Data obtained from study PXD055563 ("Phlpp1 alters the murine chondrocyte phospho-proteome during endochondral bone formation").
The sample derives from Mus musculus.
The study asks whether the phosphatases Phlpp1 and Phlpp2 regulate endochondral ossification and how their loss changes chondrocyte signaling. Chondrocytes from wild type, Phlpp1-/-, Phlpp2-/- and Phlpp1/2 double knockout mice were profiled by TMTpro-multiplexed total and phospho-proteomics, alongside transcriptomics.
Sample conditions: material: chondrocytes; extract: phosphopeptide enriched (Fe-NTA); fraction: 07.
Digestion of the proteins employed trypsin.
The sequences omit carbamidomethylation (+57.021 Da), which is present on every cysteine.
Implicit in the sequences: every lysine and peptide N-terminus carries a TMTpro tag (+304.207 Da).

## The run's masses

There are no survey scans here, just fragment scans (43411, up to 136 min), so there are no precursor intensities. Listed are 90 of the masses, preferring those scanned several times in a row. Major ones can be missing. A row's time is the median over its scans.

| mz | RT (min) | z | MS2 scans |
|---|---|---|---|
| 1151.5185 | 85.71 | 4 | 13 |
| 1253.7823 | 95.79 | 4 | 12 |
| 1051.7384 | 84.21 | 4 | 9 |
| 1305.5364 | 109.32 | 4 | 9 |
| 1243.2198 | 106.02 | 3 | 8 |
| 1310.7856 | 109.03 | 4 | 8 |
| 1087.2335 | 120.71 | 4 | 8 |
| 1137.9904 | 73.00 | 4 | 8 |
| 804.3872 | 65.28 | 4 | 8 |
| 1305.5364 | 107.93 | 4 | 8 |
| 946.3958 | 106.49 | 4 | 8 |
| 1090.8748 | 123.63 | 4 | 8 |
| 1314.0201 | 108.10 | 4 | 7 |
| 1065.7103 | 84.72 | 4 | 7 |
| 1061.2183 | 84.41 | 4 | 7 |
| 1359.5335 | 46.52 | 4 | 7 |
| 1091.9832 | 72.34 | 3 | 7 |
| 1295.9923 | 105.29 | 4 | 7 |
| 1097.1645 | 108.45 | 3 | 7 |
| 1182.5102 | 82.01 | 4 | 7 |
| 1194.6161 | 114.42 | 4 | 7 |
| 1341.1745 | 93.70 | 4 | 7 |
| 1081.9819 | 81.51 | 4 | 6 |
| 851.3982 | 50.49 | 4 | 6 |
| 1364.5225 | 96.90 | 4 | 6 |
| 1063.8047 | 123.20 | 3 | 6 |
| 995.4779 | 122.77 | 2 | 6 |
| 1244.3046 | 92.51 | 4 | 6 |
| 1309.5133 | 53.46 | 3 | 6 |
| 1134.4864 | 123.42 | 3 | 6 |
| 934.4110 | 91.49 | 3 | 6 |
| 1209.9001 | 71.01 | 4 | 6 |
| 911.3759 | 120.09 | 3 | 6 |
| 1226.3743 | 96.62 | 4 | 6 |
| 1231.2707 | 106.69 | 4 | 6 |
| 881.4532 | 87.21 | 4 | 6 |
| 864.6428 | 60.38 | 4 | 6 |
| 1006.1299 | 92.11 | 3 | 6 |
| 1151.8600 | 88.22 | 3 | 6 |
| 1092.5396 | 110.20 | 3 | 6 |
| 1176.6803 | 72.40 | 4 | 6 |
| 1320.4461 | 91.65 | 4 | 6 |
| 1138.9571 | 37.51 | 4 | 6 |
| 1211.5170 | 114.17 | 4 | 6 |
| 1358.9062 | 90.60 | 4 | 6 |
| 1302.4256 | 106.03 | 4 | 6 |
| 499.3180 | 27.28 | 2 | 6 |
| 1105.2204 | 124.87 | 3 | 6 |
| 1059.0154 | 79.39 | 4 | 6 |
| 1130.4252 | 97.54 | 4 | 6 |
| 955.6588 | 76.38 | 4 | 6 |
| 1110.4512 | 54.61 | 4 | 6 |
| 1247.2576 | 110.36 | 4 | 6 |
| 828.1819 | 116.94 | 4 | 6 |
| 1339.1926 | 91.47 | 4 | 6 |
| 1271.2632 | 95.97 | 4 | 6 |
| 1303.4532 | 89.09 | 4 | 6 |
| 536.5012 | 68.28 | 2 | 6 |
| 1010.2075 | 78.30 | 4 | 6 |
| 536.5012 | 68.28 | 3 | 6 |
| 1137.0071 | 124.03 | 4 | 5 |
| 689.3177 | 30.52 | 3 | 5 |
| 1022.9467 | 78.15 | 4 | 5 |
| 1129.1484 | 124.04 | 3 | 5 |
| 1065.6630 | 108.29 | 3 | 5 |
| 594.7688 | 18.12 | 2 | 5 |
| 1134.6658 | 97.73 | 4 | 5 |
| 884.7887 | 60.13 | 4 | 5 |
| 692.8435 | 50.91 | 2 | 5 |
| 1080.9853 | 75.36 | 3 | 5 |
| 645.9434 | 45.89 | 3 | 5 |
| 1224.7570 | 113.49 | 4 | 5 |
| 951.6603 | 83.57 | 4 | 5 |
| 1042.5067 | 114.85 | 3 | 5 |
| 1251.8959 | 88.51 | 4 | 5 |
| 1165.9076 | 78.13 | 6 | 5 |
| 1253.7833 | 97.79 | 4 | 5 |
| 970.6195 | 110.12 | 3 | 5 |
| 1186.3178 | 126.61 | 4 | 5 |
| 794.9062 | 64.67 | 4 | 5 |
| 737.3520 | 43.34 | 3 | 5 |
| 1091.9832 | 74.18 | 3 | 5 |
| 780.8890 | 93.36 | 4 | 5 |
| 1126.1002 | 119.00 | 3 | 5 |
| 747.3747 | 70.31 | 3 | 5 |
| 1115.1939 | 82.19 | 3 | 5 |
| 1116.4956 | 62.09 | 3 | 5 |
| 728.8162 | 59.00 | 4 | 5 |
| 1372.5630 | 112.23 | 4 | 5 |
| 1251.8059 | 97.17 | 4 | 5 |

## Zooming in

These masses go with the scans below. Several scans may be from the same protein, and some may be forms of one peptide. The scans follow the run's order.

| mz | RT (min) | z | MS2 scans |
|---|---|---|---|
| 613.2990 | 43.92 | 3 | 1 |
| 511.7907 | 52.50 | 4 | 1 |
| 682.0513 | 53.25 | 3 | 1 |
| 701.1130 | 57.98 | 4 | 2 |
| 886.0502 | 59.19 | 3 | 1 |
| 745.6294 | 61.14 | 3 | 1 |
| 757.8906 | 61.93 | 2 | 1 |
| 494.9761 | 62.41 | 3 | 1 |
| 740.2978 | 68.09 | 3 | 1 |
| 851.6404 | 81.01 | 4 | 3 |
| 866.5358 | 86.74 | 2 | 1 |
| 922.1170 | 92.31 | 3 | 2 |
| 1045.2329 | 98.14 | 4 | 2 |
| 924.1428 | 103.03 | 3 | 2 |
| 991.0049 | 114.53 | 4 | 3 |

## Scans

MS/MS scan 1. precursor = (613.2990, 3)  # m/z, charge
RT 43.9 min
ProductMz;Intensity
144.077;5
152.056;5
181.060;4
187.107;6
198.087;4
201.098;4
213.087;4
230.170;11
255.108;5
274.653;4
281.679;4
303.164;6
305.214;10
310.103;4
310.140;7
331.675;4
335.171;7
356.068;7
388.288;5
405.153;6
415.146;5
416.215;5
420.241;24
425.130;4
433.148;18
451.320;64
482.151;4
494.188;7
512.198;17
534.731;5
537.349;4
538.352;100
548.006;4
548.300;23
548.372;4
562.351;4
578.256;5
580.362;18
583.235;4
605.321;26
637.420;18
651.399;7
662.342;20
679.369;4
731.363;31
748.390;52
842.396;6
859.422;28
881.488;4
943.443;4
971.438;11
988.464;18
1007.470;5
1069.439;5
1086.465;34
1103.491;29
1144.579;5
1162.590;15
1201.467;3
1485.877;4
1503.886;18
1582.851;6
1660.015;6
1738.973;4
Marked peaks: 451.320 -> y1 +K | 538.352 -> y2 +S | 637.420 -> y3 +V | 881.488 -> y5 +ED | 420.241 -> b1 +D | 548.300 -> b2 +Q | 605.321 -> b3 +G | 662.342 -> b4 +G | 1201.467 -> b8 | 731.363 -> b5-H3PO4 | 859.422 -> b6-H3PO4 | 988.464 -> b7-H3PO4 | 1103.491 -> b8-H3PO4 | 187.107 -> int. VS | 305.214 -> tag ion
Peptide: DQGGS[Phospho]QEDVSK
Conf.: very high
Other candidates: nothing close
Source protein: Erythrocyte membrane protein band 4.1 like 1 (Epb41l1, E9PV14)

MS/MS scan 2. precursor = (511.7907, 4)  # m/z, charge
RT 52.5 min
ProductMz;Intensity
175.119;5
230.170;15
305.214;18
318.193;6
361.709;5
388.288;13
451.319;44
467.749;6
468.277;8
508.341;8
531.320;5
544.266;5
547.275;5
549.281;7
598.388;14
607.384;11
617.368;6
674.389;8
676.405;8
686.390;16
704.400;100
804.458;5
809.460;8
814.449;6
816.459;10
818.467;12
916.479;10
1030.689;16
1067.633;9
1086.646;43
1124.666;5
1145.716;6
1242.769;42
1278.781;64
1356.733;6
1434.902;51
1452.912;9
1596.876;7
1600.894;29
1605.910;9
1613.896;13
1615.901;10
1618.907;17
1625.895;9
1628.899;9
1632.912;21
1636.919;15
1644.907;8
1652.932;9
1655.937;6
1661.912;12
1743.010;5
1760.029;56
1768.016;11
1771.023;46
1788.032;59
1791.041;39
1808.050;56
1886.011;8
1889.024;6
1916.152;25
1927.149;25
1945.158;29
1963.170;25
Marked peaks: 451.319 -> y1 +K | 598.388 -> y2 +F | 1030.689 -> y3 +K | 1145.716 -> y4 +D | 1242.769 -> y5 +P | 318.193 -> b3++ +RSS | 531.320 -> b2-NH3 | 617.368 -> b3-H2O | 704.400 -> b4-H3PO4 | 916.479 -> b6-H3PO4 | 607.384 -> a3 | 305.214 -> tag ion
Peptide: RSSS[Phospho]PDKFK
Conf.: very high
Other candidates: nothing close
Source protein: Coiled-coil domain-containing protein 6 (Ccdc6, D3YZP9)

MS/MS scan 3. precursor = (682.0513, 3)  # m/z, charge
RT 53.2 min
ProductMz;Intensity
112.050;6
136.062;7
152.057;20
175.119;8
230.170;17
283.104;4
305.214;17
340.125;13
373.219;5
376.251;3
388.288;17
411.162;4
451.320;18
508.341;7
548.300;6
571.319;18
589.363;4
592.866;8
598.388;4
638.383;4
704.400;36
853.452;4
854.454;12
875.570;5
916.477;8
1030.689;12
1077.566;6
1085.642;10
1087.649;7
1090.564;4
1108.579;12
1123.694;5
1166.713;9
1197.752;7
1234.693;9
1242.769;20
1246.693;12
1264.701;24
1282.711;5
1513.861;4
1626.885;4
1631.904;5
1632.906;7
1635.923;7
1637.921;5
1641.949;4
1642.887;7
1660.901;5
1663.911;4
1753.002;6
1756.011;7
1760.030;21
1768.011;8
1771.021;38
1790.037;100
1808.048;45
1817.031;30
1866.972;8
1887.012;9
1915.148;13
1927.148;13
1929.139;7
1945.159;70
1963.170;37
The same neutral mass as scan 2, at another charge. Recurring here: scan 2's y1, y2, y3 and y5.
Marked peaks: 451.320 -> y1 +K | 598.388 -> y2 +F | 1030.689 -> y3 +K | 1242.769 -> y5 +PD | 704.400 -> b4-H3PO4 | 916.477 -> b6-H3PO4 | 305.214 -> tag ion
Peptide: RSSS[Phospho]PDKFK
Conf.: moderate
Other candidates: RS[Phospho]SSPDKFK, very low; RSS[Phospho]SPDKFK, very low
The doubt is over which residue is modified.
Source protein: Coiled-coil domain-containing protein 6 (Ccdc6, D3YZP9)

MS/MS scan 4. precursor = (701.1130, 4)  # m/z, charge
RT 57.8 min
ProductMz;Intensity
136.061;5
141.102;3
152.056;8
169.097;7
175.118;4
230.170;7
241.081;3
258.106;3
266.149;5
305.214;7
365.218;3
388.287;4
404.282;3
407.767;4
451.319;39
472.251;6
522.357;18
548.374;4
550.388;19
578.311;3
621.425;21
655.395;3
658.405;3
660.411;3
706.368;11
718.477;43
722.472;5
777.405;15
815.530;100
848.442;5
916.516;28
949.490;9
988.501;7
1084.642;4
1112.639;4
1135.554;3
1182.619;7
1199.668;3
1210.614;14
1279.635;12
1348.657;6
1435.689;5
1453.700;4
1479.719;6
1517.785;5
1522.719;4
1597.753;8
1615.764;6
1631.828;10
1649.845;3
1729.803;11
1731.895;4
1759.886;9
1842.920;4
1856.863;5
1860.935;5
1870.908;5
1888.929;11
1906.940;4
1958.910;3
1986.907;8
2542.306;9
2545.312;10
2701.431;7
Marked peaks: 451.319 -> y1 +K | 550.388 -> y2 +V | 621.425 -> y3 +A | 718.477 -> y4 +P | 815.530 -> y5 +P | 404.282 -> b1 +V | 1210.614 -> b8 | 1615.764 -> b13 | 1729.803 -> b14 +N | 1986.907 -> b16 +QE | 916.516 -> b6-H3PO4 | 1112.639 -> b8-H3PO4 | 1199.668 -> b9-H3PO4 | 1279.635 -> b9-H2O | 1453.700 -> b11-H2O | 1517.785 -> b13-H3PO4 | 1597.753 -> b13-H2O | 1631.828 -> b14-H3PO4 | 1759.886 -> b15-H3PO4 | 1888.929 -> b16-H3PO4 | 1182.619 -> a8 | 1958.910 -> a16 | 141.102 -> int. PA-CO | 169.097 -> int. PA | 258.106 -> int. QE | 266.149 -> int. PPA | 365.218 -> int. PPAV | 305.214 -> tag ion
Peptide: VSARES[Phospho]PVSSSSGNQEPPAVK
Conf.: high
Other candidates: VS[Phospho]ARESPVSSSSGNQEPPAVK, very low
The doubt is over which residue is modified.
Source protein: DmX-like protein 1 (Dmxl1, Q6PNC0)

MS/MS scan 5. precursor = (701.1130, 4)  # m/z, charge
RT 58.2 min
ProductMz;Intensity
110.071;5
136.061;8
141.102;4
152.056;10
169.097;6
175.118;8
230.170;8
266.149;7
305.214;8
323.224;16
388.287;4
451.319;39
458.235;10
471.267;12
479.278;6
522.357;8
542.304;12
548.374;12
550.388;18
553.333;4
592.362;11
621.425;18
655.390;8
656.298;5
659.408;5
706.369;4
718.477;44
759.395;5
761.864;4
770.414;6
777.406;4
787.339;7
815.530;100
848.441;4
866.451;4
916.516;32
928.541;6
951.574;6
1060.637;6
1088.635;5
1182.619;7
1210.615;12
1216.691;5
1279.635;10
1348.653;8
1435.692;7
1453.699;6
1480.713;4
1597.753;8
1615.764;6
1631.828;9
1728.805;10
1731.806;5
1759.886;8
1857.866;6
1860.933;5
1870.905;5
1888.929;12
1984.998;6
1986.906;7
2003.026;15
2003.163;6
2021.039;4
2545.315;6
Same precursor as scan 4 and at about the same time. Shared peaks include scan 4's b8, b13, b16, y1, y2, y3, y4 and y5.
Marked peaks: 451.319 -> y1 +K | 550.388 -> y2 +V | 621.425 -> y3 +A | 718.477 -> y4 +P | 815.530 -> y5 +P | 1210.615 -> b8 | 1615.764 -> b13 | 1857.866 -> b15 +NQ | 1986.906 -> b16 +E | 916.516 -> b6-H3PO4 | 1279.635 -> b9-H2O | 1453.699 -> b11-H2O | 1597.753 -> b13-H2O | 759.395 -> b13-H3PO4++ | 1631.828 -> b14-H3PO4 | 1759.886 -> b15-H3PO4 | 1888.929 -> b16-H3PO4 | 1182.619 -> a8 | 141.102 -> int. PA-CO | 169.097 -> int. PA | 266.149 -> int. PPA | 305.214 -> tag ion
Peptide: VSARES[Phospho]PVSSSSGNQEPPAVK
Conf.: high
Other candidates: VS[Phospho]ARESPVSSSSGNQEPPAVK, very low
The doubt is over which residue is modified.
Source protein: DmX-like protein 1 (Dmxl1, Q6PNC0)

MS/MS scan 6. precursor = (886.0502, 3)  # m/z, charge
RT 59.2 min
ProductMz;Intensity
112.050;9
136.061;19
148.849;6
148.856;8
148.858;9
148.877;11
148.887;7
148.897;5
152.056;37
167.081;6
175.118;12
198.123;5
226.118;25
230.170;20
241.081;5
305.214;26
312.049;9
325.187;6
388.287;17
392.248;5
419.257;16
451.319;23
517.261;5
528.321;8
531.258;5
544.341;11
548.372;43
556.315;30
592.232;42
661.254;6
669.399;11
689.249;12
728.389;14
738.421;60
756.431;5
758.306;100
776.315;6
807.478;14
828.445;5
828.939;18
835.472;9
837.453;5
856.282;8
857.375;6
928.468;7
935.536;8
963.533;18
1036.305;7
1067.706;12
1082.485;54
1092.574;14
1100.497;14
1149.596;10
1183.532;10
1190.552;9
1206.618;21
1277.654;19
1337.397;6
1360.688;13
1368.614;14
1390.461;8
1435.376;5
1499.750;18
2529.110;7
Marked peaks: 175.118 -> y1 +R | 592.232 -> y4 +PCC | 856.282 -> y6 +PS[Phospho] | 419.257 -> b1 +N | 556.315 -> b2 +H | 669.399 -> b3 +L | 531.258 -> b6++ +S[Phospho]PQ | 1190.552 -> b7 +E | 661.254 -> y5-H3PO4 | 758.306 -> y6-H3PO4 | 857.375 -> y7-H3PO4 | 1082.485 -> y9-H3PO4 | 1183.532 -> y10-H3PO4 | 1368.614 -> y13-H3PO4 | 738.421 -> b4-H3PO4 | 835.472 -> b5-H3PO4 | 963.533 -> b6-H3PO4 | 1092.574 -> b7-H3PO4 | 1149.596 -> b8-H3PO4 | 1206.618 -> b9-H3PO4 | 1277.654 -> b10-H3PO4 | 528.321 -> a2 | 198.123 -> int. PQ-CO | 226.118 -> int. PQ | 325.187 -> int. PQV | 305.214 -> tag ion
Peptide: NHLS[Phospho]PQEGGATPQVPS[Phospho]PCCR
Conf.: very high
Other candidates: nothing close
Source protein: Sentrin-specific protease 3 (Senp3, Q9EP97)

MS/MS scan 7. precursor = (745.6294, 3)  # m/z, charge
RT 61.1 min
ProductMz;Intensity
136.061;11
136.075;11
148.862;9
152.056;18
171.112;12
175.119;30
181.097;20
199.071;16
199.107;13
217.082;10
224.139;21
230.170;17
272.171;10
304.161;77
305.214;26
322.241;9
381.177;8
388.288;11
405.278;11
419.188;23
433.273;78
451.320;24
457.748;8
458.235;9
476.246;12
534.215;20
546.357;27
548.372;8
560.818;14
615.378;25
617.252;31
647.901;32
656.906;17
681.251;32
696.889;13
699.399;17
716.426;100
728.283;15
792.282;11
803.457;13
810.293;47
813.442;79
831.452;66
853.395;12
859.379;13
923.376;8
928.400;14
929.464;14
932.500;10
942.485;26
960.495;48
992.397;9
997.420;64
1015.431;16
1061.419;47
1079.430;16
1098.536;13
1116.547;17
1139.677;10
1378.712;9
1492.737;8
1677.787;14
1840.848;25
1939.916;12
Marked peaks: 175.119 -> y1 +R | 304.161 -> y2 +E | 419.188 -> y3 +D | 534.215 -> y4 +D | 681.251 -> y5 +M[Oxidation] | 810.293 -> y6 +E | 923.376 -> y7 +L | 433.273 -> b1 +Q | 546.357 -> b2 +L | 617.252 -> y5-CH4SO | 792.282 -> y6-H2O | 859.379 -> y7-CH4SO | 992.397 -> y8-H3PO4 | 1079.430 -> y9-H3PO4 | 615.378 -> b3-H3PO4 | 831.452 -> b5-H3PO4 | 960.495 -> b6-H3PO4 | 405.278 -> a1 | 305.214 -> tag ion
Peptide: QLS[Phospho]ESESS[Phospho]LEM[Oxidation]DDER
Conf.: low
Other candidates: QLSES[Phospho]ESS[Phospho]LEM[Oxidation]DDER, very low; QLS[Phospho]ESES[Phospho]SLEM[Oxidation]DDER, very low
The doubt is over which residue is modified.
Source protein: Coiled-coil domain-containing protein 6 (Ccdc6, D3YZP9)

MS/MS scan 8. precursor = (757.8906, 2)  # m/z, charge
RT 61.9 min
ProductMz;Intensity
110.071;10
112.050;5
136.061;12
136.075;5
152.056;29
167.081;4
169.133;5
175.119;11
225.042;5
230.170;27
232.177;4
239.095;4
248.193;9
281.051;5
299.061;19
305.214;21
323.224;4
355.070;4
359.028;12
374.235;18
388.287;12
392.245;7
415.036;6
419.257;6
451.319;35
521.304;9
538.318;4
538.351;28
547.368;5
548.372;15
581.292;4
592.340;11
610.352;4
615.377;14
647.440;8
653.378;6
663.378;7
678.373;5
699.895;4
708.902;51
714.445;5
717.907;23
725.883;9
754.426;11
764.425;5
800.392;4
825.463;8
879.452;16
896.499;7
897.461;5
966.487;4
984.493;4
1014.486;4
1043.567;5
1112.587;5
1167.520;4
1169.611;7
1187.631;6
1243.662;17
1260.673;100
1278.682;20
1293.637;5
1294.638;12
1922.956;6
Marked peaks: 451.319 -> y1 +K | 538.351 -> y2 +S | 653.378 -> y3 +D | 754.426 -> y4 +T | 825.463 -> y5 +A | 896.499 -> y6 +A | 1043.567 -> y7 +F | 521.304 -> b2-H3PO4 | 592.340 -> b3-H3PO4 | 663.378 -> b4-H3PO4 | 764.425 -> b5-H3PO4 | 879.452 -> b6-H3PO4 | 966.487 -> b7-H3PO4 | 708.902 -> precursor-H3PO4++ | 305.214 -> tag ion
Peptide: S[Phospho]FAATDSK
Conf.: very high
Other candidates: nothing close
Source protein: Solute carrier family 66 member 2 (Slc66a2, Q80XM9)

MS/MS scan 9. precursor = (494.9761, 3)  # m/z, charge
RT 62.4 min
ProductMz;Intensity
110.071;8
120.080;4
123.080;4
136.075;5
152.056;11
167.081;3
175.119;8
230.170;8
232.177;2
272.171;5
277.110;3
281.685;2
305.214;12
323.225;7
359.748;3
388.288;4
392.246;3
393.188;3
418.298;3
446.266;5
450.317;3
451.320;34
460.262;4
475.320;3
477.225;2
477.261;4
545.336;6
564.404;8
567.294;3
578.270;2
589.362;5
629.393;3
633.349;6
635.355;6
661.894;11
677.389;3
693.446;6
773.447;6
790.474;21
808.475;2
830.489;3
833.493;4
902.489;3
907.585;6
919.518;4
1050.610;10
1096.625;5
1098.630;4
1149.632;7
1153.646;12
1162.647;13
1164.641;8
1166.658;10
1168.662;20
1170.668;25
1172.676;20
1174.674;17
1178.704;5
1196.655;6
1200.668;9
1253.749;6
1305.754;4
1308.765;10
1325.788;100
Marked peaks: 451.320 -> y1 +K | 564.404 -> y2 +L | 693.446 -> y3 +E | 808.475 -> y4 +D | 281.685 -> b2++ +TR | 790.474 -> b4 +LD | 919.518 -> b5 +E | 460.262 -> b5++ | 545.336 -> b2-NH3 | 773.447 -> b4-NH3 | 902.489 -> b5-NH3 | 305.214 -> tag ion
Peptide: TRLDELK
Conf.: very high
Other candidates: nothing close
Source protein: Nucleobindin-2 (Nucb2, P81117)

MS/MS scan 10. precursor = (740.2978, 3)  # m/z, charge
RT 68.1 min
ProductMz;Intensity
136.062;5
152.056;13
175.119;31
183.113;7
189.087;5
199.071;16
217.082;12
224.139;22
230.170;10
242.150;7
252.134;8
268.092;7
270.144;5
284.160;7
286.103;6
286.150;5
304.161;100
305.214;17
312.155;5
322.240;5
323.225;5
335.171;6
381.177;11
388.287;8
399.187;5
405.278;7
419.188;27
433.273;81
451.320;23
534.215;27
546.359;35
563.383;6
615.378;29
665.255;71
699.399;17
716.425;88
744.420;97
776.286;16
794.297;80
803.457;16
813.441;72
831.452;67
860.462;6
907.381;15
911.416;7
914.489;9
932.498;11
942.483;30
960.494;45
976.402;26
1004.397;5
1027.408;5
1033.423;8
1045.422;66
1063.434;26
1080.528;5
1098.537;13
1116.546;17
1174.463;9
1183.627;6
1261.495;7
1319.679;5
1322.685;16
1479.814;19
Marked peaks: 175.119 -> y1 +R | 304.161 -> y2 +E | 419.188 -> y3 +D | 534.215 -> y4 +D | 665.255 -> y5 +M | 794.297 -> y6 +E | 907.381 -> y7 +L | 433.273 -> b1 +Q | 546.359 -> b2 +L | 286.150 -> y2-H2O | 776.286 -> y6-H2O | 976.402 -> y8-H3PO4 | 1063.434 -> y9-H3PO4 | 615.378 -> b3-H3PO4 | 744.420 -> b4-H3PO4 | 831.452 -> b5-H3PO4 | 911.416 -> b5-H2O | 960.494 -> b6-H3PO4 | 405.278 -> a1 | 189.087 -> int. ES-CO | 199.071 -> int. ES-H2O | 217.082 -> int. ES | 305.214 -> tag ion
Peptide: QLS[Phospho]ESESS[Phospho]LEMDDER
Conf.: high
Other candidates: QLS[Phospho]ESES[Phospho]SLEMDDER, very low
The doubt is over which residue is modified.
Source protein: Coiled-coil domain-containing protein 6 (Ccdc6, D3YZP9)

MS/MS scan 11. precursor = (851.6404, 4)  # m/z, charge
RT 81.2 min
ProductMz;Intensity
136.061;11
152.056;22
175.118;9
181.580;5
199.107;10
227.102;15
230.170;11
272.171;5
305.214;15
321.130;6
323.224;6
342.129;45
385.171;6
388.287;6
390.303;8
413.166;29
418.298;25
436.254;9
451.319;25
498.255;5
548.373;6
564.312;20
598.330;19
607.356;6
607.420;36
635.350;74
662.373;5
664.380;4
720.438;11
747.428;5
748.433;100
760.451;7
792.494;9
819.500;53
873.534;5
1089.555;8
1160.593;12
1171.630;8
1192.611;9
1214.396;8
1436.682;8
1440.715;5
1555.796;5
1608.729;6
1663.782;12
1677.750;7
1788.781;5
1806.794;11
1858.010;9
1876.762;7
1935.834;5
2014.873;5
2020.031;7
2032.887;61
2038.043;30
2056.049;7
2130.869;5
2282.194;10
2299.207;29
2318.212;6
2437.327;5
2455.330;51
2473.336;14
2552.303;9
Marked peaks: 175.118 -> y1 +R | 607.420 -> y2 +K | 819.500 -> y4 +PD | 1192.611 -> y7 +EED | 1436.682 -> y9 +ED | 1608.729 -> y11 +GD | 2130.869 -> y15 | 436.254 -> b1 +M | 564.312 -> b2 +Q | 635.350 -> b3 +A | 748.433 -> b4 +I | 1089.555 -> b7 +PED | 1160.593 -> b8 +A | 1677.750 -> y12-H3PO4 | 1806.794 -> y13-H3PO4 | 1935.834 -> y14-H3PO4 | 2032.887 -> y15-H3PO4 | 607.356 -> a3 | 720.438 -> a4 | 199.107 -> int. PE-CO | 227.102 -> int. PE | 342.129 -> int. PED | 413.166 -> int. PEDA | 305.214 -> tag ion
Peptide: MQAIPEDAIPEES[Phospho]GDEDEEDPDKR
Conf.: very high
Other candidates: nothing close
Source protein: Histone deacetylase 1 (Hdac1, O09106)

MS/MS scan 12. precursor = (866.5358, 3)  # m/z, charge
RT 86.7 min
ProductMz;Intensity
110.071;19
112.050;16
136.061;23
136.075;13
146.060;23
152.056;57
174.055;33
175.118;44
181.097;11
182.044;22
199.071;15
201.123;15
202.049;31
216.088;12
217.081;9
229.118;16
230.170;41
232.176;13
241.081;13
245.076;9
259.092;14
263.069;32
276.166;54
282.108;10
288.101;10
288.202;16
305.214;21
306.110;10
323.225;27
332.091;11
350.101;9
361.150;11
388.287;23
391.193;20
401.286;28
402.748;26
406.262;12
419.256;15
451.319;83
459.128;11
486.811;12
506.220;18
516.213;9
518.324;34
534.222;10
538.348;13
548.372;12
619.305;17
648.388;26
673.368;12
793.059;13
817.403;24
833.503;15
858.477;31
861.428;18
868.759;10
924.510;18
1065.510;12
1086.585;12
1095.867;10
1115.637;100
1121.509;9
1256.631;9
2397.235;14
Marked peaks: no assignments
Peptide: none found

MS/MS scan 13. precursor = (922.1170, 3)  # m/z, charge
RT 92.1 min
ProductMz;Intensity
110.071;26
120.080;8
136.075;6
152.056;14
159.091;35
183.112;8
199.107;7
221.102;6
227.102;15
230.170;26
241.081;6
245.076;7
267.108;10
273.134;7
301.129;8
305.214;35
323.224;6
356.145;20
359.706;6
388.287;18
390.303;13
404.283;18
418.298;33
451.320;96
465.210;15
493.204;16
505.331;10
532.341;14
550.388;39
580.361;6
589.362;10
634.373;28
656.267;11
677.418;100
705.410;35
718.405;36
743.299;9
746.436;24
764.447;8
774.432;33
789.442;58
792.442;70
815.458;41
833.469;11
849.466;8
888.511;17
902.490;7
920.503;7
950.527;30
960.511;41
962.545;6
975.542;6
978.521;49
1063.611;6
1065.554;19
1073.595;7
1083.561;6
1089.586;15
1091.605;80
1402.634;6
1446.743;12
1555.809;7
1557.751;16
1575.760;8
Marked peaks: 451.320 -> y1 +K | 580.361 -> y2 +E | 677.418 -> y3 +P | 764.447 -> y4 +S | 418.298 -> b1 +I | 505.331 -> b2 +S | 634.373 -> b3 +E | 705.410 -> b4 +A | 792.442 -> b5 +S | 978.521 -> b6 +W | 1091.605 -> b7 +L | 1446.743 -> b10 +PEE | 746.436 -> y4-H2O | 833.469 -> y5-H3PO4 | 920.503 -> y6-H3PO4 | 1083.561 -> y7-H3PO4 | 1575.760 -> y11-H3PO4 | 774.432 -> b5-H2O | 960.511 -> b6-H2O | 1073.595 -> b7-H2O | 390.303 -> a1 | 950.527 -> a6 | 1063.611 -> a7 | 199.107 -> int. PE-CO | 227.102 -> int. PE | 267.108 -> int. EH | 273.134 -> int. HY-CO | 301.129 -> int. HY | 356.145 -> int. PEE | 493.204 -> int. PEEH | 656.267 -> int. PEEHY | 743.299 -> int. PEEHYS | 110.071 -> Imm-H | 136.075 -> Imm-Y | 159.091 -> Imm-W | 305.214 -> tag ion
Peptide: ISEASWLPEEHYSS[Phospho]SPEK
Conf.: low
Other candidates: ISEASWLPEEHYS[Phospho]SSPEK, very low; ISEASWLPEEHYSSS[Phospho]PEK, very low
The doubt is over which residue is modified.
Source protein: DmX-like protein 1 (Dmxl1, Q6PNC0)

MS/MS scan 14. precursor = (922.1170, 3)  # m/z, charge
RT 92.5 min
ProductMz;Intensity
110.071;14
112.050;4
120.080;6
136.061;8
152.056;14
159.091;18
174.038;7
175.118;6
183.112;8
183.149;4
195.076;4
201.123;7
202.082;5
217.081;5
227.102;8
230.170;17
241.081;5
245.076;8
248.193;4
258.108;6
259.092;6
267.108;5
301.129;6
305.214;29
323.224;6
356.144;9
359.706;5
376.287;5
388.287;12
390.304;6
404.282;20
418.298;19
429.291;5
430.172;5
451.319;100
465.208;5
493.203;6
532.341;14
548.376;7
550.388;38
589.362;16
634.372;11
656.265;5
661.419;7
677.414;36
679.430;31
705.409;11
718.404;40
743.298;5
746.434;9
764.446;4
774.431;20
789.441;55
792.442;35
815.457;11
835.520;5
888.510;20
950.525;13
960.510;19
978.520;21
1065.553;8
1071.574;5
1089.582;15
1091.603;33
Marked peaks: 451.319 -> y1 +K | 677.414 -> y3 +PE | 764.446 -> y4 +S | 418.298 -> b1 +I | 634.372 -> b3 +SE | 705.409 -> b4 +A | 792.442 -> b5 +S | 978.520 -> b6 +W | 1091.603 -> b7 +L | 746.434 -> y4-H2O | 774.431 -> b5-H2O | 960.510 -> b6-H2O | 390.304 -> a1 | 950.525 -> a6 | 356.144 -> int. PEE | 430.172 -> int. EHY | 493.203 -> int. PEEH | 656.265 -> int. PEEHY | 110.071 -> Imm-H | 159.091 -> Imm-W | 305.214 -> tag ion
Peptide: ISEASWLPEEHYS[Phospho]SSPEK
Conf.: low
Other candidates: ISEASWLPEEHYSS[Phospho]SPEK, very low; ISEASWLPEEHY[Phospho]SSSPEK, very low; ISEASWLPEEHYSSS[Phospho]PEK, very low
The doubt is over which residue is modified.
Source protein: DmX-like protein 1 (Dmxl1, Q6PNC0)

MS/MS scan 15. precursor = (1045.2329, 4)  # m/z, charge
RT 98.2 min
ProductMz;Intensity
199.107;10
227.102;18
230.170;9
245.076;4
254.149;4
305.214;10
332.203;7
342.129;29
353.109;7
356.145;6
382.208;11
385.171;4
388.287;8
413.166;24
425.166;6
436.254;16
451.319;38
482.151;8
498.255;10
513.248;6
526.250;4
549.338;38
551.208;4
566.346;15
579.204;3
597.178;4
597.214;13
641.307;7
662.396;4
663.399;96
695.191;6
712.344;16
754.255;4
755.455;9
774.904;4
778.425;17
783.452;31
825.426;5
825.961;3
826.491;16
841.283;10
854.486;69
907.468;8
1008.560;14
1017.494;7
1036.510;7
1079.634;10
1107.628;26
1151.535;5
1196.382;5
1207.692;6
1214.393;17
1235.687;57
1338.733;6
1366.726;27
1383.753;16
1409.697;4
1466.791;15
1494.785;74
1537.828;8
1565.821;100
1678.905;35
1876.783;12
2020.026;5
Marked peaks: 451.319 -> y1 +K | 566.346 -> y2 +D | 663.399 -> y3 +P | 332.203 -> y3++ | 778.425 -> y4 +D | 907.468 -> y5 +E | 1036.510 -> y6 +E | 1151.535 -> y7 +D | 436.254 -> b1 +M | 549.338 -> b2 +L | 783.452 -> b4 +PH | 854.486 -> b5 +A | 1008.560 -> b7 +PG | 1107.628 -> b8 +V | 1235.687 -> b9 +Q | 1366.726 -> b10 +M | 1494.785 -> b11 +Q | 1565.821 -> b12 +A | 1678.905 -> b13 +I | 2020.026 -> b16 +PED | 1876.783 -> y14-H3PO4 | 774.904 -> b12-NH3++ | 755.455 -> a4 | 826.491 -> a5 | 1079.634 -> a8 | 1207.692 -> a9 | 1338.733 -> a10 | 1466.791 -> a11 | 1537.828 -> a12 | 199.107 -> int. PE-CO | 227.102 -> int. PE | 245.076 -> int. ED | 254.149 -> int. PGV | 342.129 -> int. PED | 356.145 -> int. PEE | 382.208 -> int. PGVQ | 413.166 -> int. PEDA | 513.248 -> int. PGVQM | 526.250 -> int. PEDAI | 641.307 -> int. PGVQMQ | 695.191 -> int. PEES[Phospho]GD | 305.214 -> tag ion
Peptide: MLPHAPGVQMQAIPEDAIPEES[Phospho]GDEDEEDPDK
Conf.: very high
Other candidates: nothing close
Source protein: Histone deacetylase 1 (Hdac1, O09106)

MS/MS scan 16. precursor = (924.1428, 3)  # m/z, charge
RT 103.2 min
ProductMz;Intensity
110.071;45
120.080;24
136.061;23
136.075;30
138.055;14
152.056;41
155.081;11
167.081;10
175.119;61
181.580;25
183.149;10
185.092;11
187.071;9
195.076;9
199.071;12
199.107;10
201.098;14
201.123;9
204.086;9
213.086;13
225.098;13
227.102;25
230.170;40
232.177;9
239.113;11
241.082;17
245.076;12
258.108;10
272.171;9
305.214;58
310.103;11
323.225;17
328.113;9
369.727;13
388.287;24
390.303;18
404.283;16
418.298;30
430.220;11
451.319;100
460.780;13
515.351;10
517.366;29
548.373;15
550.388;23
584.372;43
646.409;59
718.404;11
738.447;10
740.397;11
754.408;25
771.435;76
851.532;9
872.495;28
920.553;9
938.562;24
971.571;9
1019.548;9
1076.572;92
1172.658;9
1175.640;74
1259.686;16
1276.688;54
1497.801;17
Marked peaks: 175.119 -> y1 +R | 771.435 -> y7 | 1019.548 -> y9 +FT | 1076.572 -> y10 +G | 1175.640 -> y11 +V | 1276.688 -> y12 +T | 515.351 -> b2 +PI | 754.408 -> y7-NH3 | 584.372 -> b3-H3PO4 | 738.447 -> b5-H3PO4 | 851.532 -> b6-H3PO4 | 938.562 -> b7-H3PO4 | 1172.658 -> b9-H3PO4 | 1259.686 -> b10-H3PO4 | 1497.801 -> b12-H3PO4 | 155.081 -> int. PG | 199.107 -> int. TP | 201.123 -> int. LS | 225.098 -> int. SH | 239.113 -> int. HT | 110.071 -> Imm-H | 120.080 -> Imm-F | 136.075 -> Imm-Y | 305.214 -> tag ion
Peptide: PIS[Phospho]PGLSYASHTVGFTPPTSLTR
Conf.: very high
Other candidates: nothing close
Source protein: Coiled-coil domain-containing protein 6 (Ccdc6, D3YZP9)

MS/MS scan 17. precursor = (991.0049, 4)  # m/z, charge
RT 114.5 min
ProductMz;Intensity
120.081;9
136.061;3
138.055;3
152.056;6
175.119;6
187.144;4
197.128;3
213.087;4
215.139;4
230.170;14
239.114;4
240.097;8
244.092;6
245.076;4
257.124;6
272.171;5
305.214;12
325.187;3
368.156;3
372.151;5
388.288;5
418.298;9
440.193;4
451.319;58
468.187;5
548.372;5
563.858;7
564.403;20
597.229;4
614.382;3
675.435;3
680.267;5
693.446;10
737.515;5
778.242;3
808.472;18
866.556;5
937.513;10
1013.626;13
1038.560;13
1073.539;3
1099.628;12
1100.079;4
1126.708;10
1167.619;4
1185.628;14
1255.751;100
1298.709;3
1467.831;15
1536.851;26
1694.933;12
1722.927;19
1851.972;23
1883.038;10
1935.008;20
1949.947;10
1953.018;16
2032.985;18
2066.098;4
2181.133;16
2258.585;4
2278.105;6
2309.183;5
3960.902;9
Marked peaks: 451.319 -> y1 +K | 564.403 -> y2 +L | 693.446 -> y3 +E | 808.472 -> y4 +D | 937.513 -> y5 +E | 1038.560 -> y6 +T | 1185.628 -> y7 +F | 1298.709 -> y8 +L | 737.515 -> b1 +K | 866.556 -> b2 +E | 1013.626 -> b3 +F | 1126.708 -> b4 +L | 563.858 -> b4++ | 1255.751 -> b5 +E | 1467.831 -> b7 +PD | 1949.947 -> b10 +S[Phospho]WE | 675.435 -> y3-H2O | 1167.619 -> y7-H2O | 1536.851 -> b8-H3PO4 | 1722.927 -> b9-H3PO4 | 1851.972 -> b10-H3PO4 | 1953.018 -> b11-H3PO4 | 2032.985 -> b11-H2O | 2066.098 -> b12-H3PO4 | 1073.539 -> b12-H2O++ | 2181.133 -> b13-H3PO4 | 2309.183 -> b14-H3PO4 | 187.144 -> int. TL-CO | 197.128 -> int. TL-H2O | 213.087 -> int. PD | 215.139 -> int. TL | 244.092 -> int. DQ | 245.076 -> int. ED | 257.124 -> int. QQ | 372.151 -> int. DQQ | 120.081 -> Imm-F | 305.214 -> tag ion
Peptide: KEFLEPDS[Phospho]WETLDQQQLFTEDELK
Conf.: very high
Other candidates: nothing close
Source protein: Nucleobindin-2 (Nucb2, P81117)

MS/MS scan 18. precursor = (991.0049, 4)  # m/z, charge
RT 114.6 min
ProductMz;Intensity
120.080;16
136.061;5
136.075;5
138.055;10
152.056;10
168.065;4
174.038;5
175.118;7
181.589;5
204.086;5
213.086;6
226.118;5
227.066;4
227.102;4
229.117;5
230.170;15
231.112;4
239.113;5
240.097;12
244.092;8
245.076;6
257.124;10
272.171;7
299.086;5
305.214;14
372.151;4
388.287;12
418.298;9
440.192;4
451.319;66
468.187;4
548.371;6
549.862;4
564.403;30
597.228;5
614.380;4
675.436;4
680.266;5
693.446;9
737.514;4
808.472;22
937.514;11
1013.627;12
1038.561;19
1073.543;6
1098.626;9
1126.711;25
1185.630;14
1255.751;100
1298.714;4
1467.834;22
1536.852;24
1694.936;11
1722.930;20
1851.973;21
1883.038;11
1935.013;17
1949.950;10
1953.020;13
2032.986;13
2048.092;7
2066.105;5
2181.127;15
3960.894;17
The same precursor as scan 17 and at about the same time. The peaks in common include scan 17's y1, y2, y3, y4, y5, y6, y7 and y8.
Marked peaks: 451.319 -> y1 +K | 564.403 -> y2 +L | 693.446 -> y3 +E | 808.472 -> y4 +D | 937.514 -> y5 +E | 1038.561 -> y6 +T | 1185.630 -> y7 +F | 1298.714 -> y8 +L | 737.514 -> b1 +K | 1013.627 -> b3 +EF | 1126.711 -> b4 +L | 1255.751 -> b5 +E | 1467.834 -> b7 +PD | 1949.950 -> b10 +S[Phospho]WE | 675.436 -> y3-H2O | 1536.852 -> b8-H3PO4 | 1722.930 -> b9-H3PO4 | 1851.973 -> b10-H3PO4 | 1953.020 -> b11-H3PO4 | 2032.986 -> b11-H2O | 2066.105 -> b12-H3PO4 | 1073.543 -> b12-H2O++ | 2181.127 -> b13-H3PO4 | 213.086 -> int. PD | 227.066 -> int. ED-H2O | 227.102 -> int. EP | 229.117 -> int. LD | 244.092 -> int. DQ | 245.076 -> int. ED | 257.124 -> int. QQ | 372.151 -> int. DQQ | 120.080 -> Imm-F | 305.214 -> tag ion
Peptide: KEFLEPDS[Phospho]WETLDQQQLFTEDELK
Conf.: very high
Other candidates: nothing close
Source protein: Nucleobindin-2 (Nucb2, P81117)

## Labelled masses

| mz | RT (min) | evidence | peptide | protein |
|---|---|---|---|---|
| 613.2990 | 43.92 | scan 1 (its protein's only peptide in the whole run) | DQGGS[Phospho]QEDVSK | Epb41l1 (rests on one peptide) |
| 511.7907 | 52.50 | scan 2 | RSSS[Phospho]PDKFK | Ccdc6 |
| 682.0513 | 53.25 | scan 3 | RSSS[Phospho]PDKFK (site uncertain) | Ccdc6 |
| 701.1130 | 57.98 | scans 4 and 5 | VSARES[Phospho]PVSSSSGNQEPPAVK (site uncertain) | Dmxl1 |
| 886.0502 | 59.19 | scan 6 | NHLS[Phospho]PQEGGATPQVPS[Phospho]PCCR | Senp3 |
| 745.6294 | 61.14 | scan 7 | QLS[Phospho]ESESS[Phospho]LEM[Oxidation]DDER (site uncertain) | Ccdc6 |
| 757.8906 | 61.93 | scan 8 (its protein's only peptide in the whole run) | S[Phospho]FAATDSK | Slc66a2 (rests on one peptide) |
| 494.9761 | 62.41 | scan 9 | TRLDELK | Nucb2 |
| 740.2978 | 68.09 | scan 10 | QLS[Phospho]ESESS[Phospho]LEMDDER (site uncertain) | Ccdc6 |
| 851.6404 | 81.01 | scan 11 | MQAIPEDAIPEES[Phospho]GDEDEEDPDKR | Hdac1 |
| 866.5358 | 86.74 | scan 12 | not assigned | - |
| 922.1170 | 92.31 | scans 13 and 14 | ISEASWLPEEHYSS[Phospho]SPEK (site uncertain) | Dmxl1 |
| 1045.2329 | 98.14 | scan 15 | MLPHAPGVQMQAIPEDAIPEES[Phospho]GDEDEEDPDK | Hdac1 |
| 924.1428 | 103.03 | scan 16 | PIS[Phospho]PGLSYASHTVGFTPPTSLTR | Ccdc6 |
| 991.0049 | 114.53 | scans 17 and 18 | KEFLEPDS[Phospho]WETLDQQQLFTEDELK | Nucb2 |

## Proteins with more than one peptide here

- Scans 2, 3, 7, 10 and 16: 3 peptides of Coiled-coil domain-containing protein 6 (Ccdc6, D3YZP9). These scans cover residues 314-328, 358-380 and 409-417 of its 469 residues.
- Scans 4, 5, 13 and 14: 2 peptides of DmX-like protein 1 (Dmxl1, Q6PNC0). These scans cover residues 902-919 and 2387-2407 of its 3013 residues.
- Scans 9, 17 and 18: 2 peptides of Nucleobindin-2 (Nucb2, P81117). These scans cover residues 101-107 and 325-348 of its 420 residues.
- Scans 11 and 15: 2 peptides of Histone deacetylase 1 (Hdac1, O09106). These scans cover residues 372-404 of its 482 residues.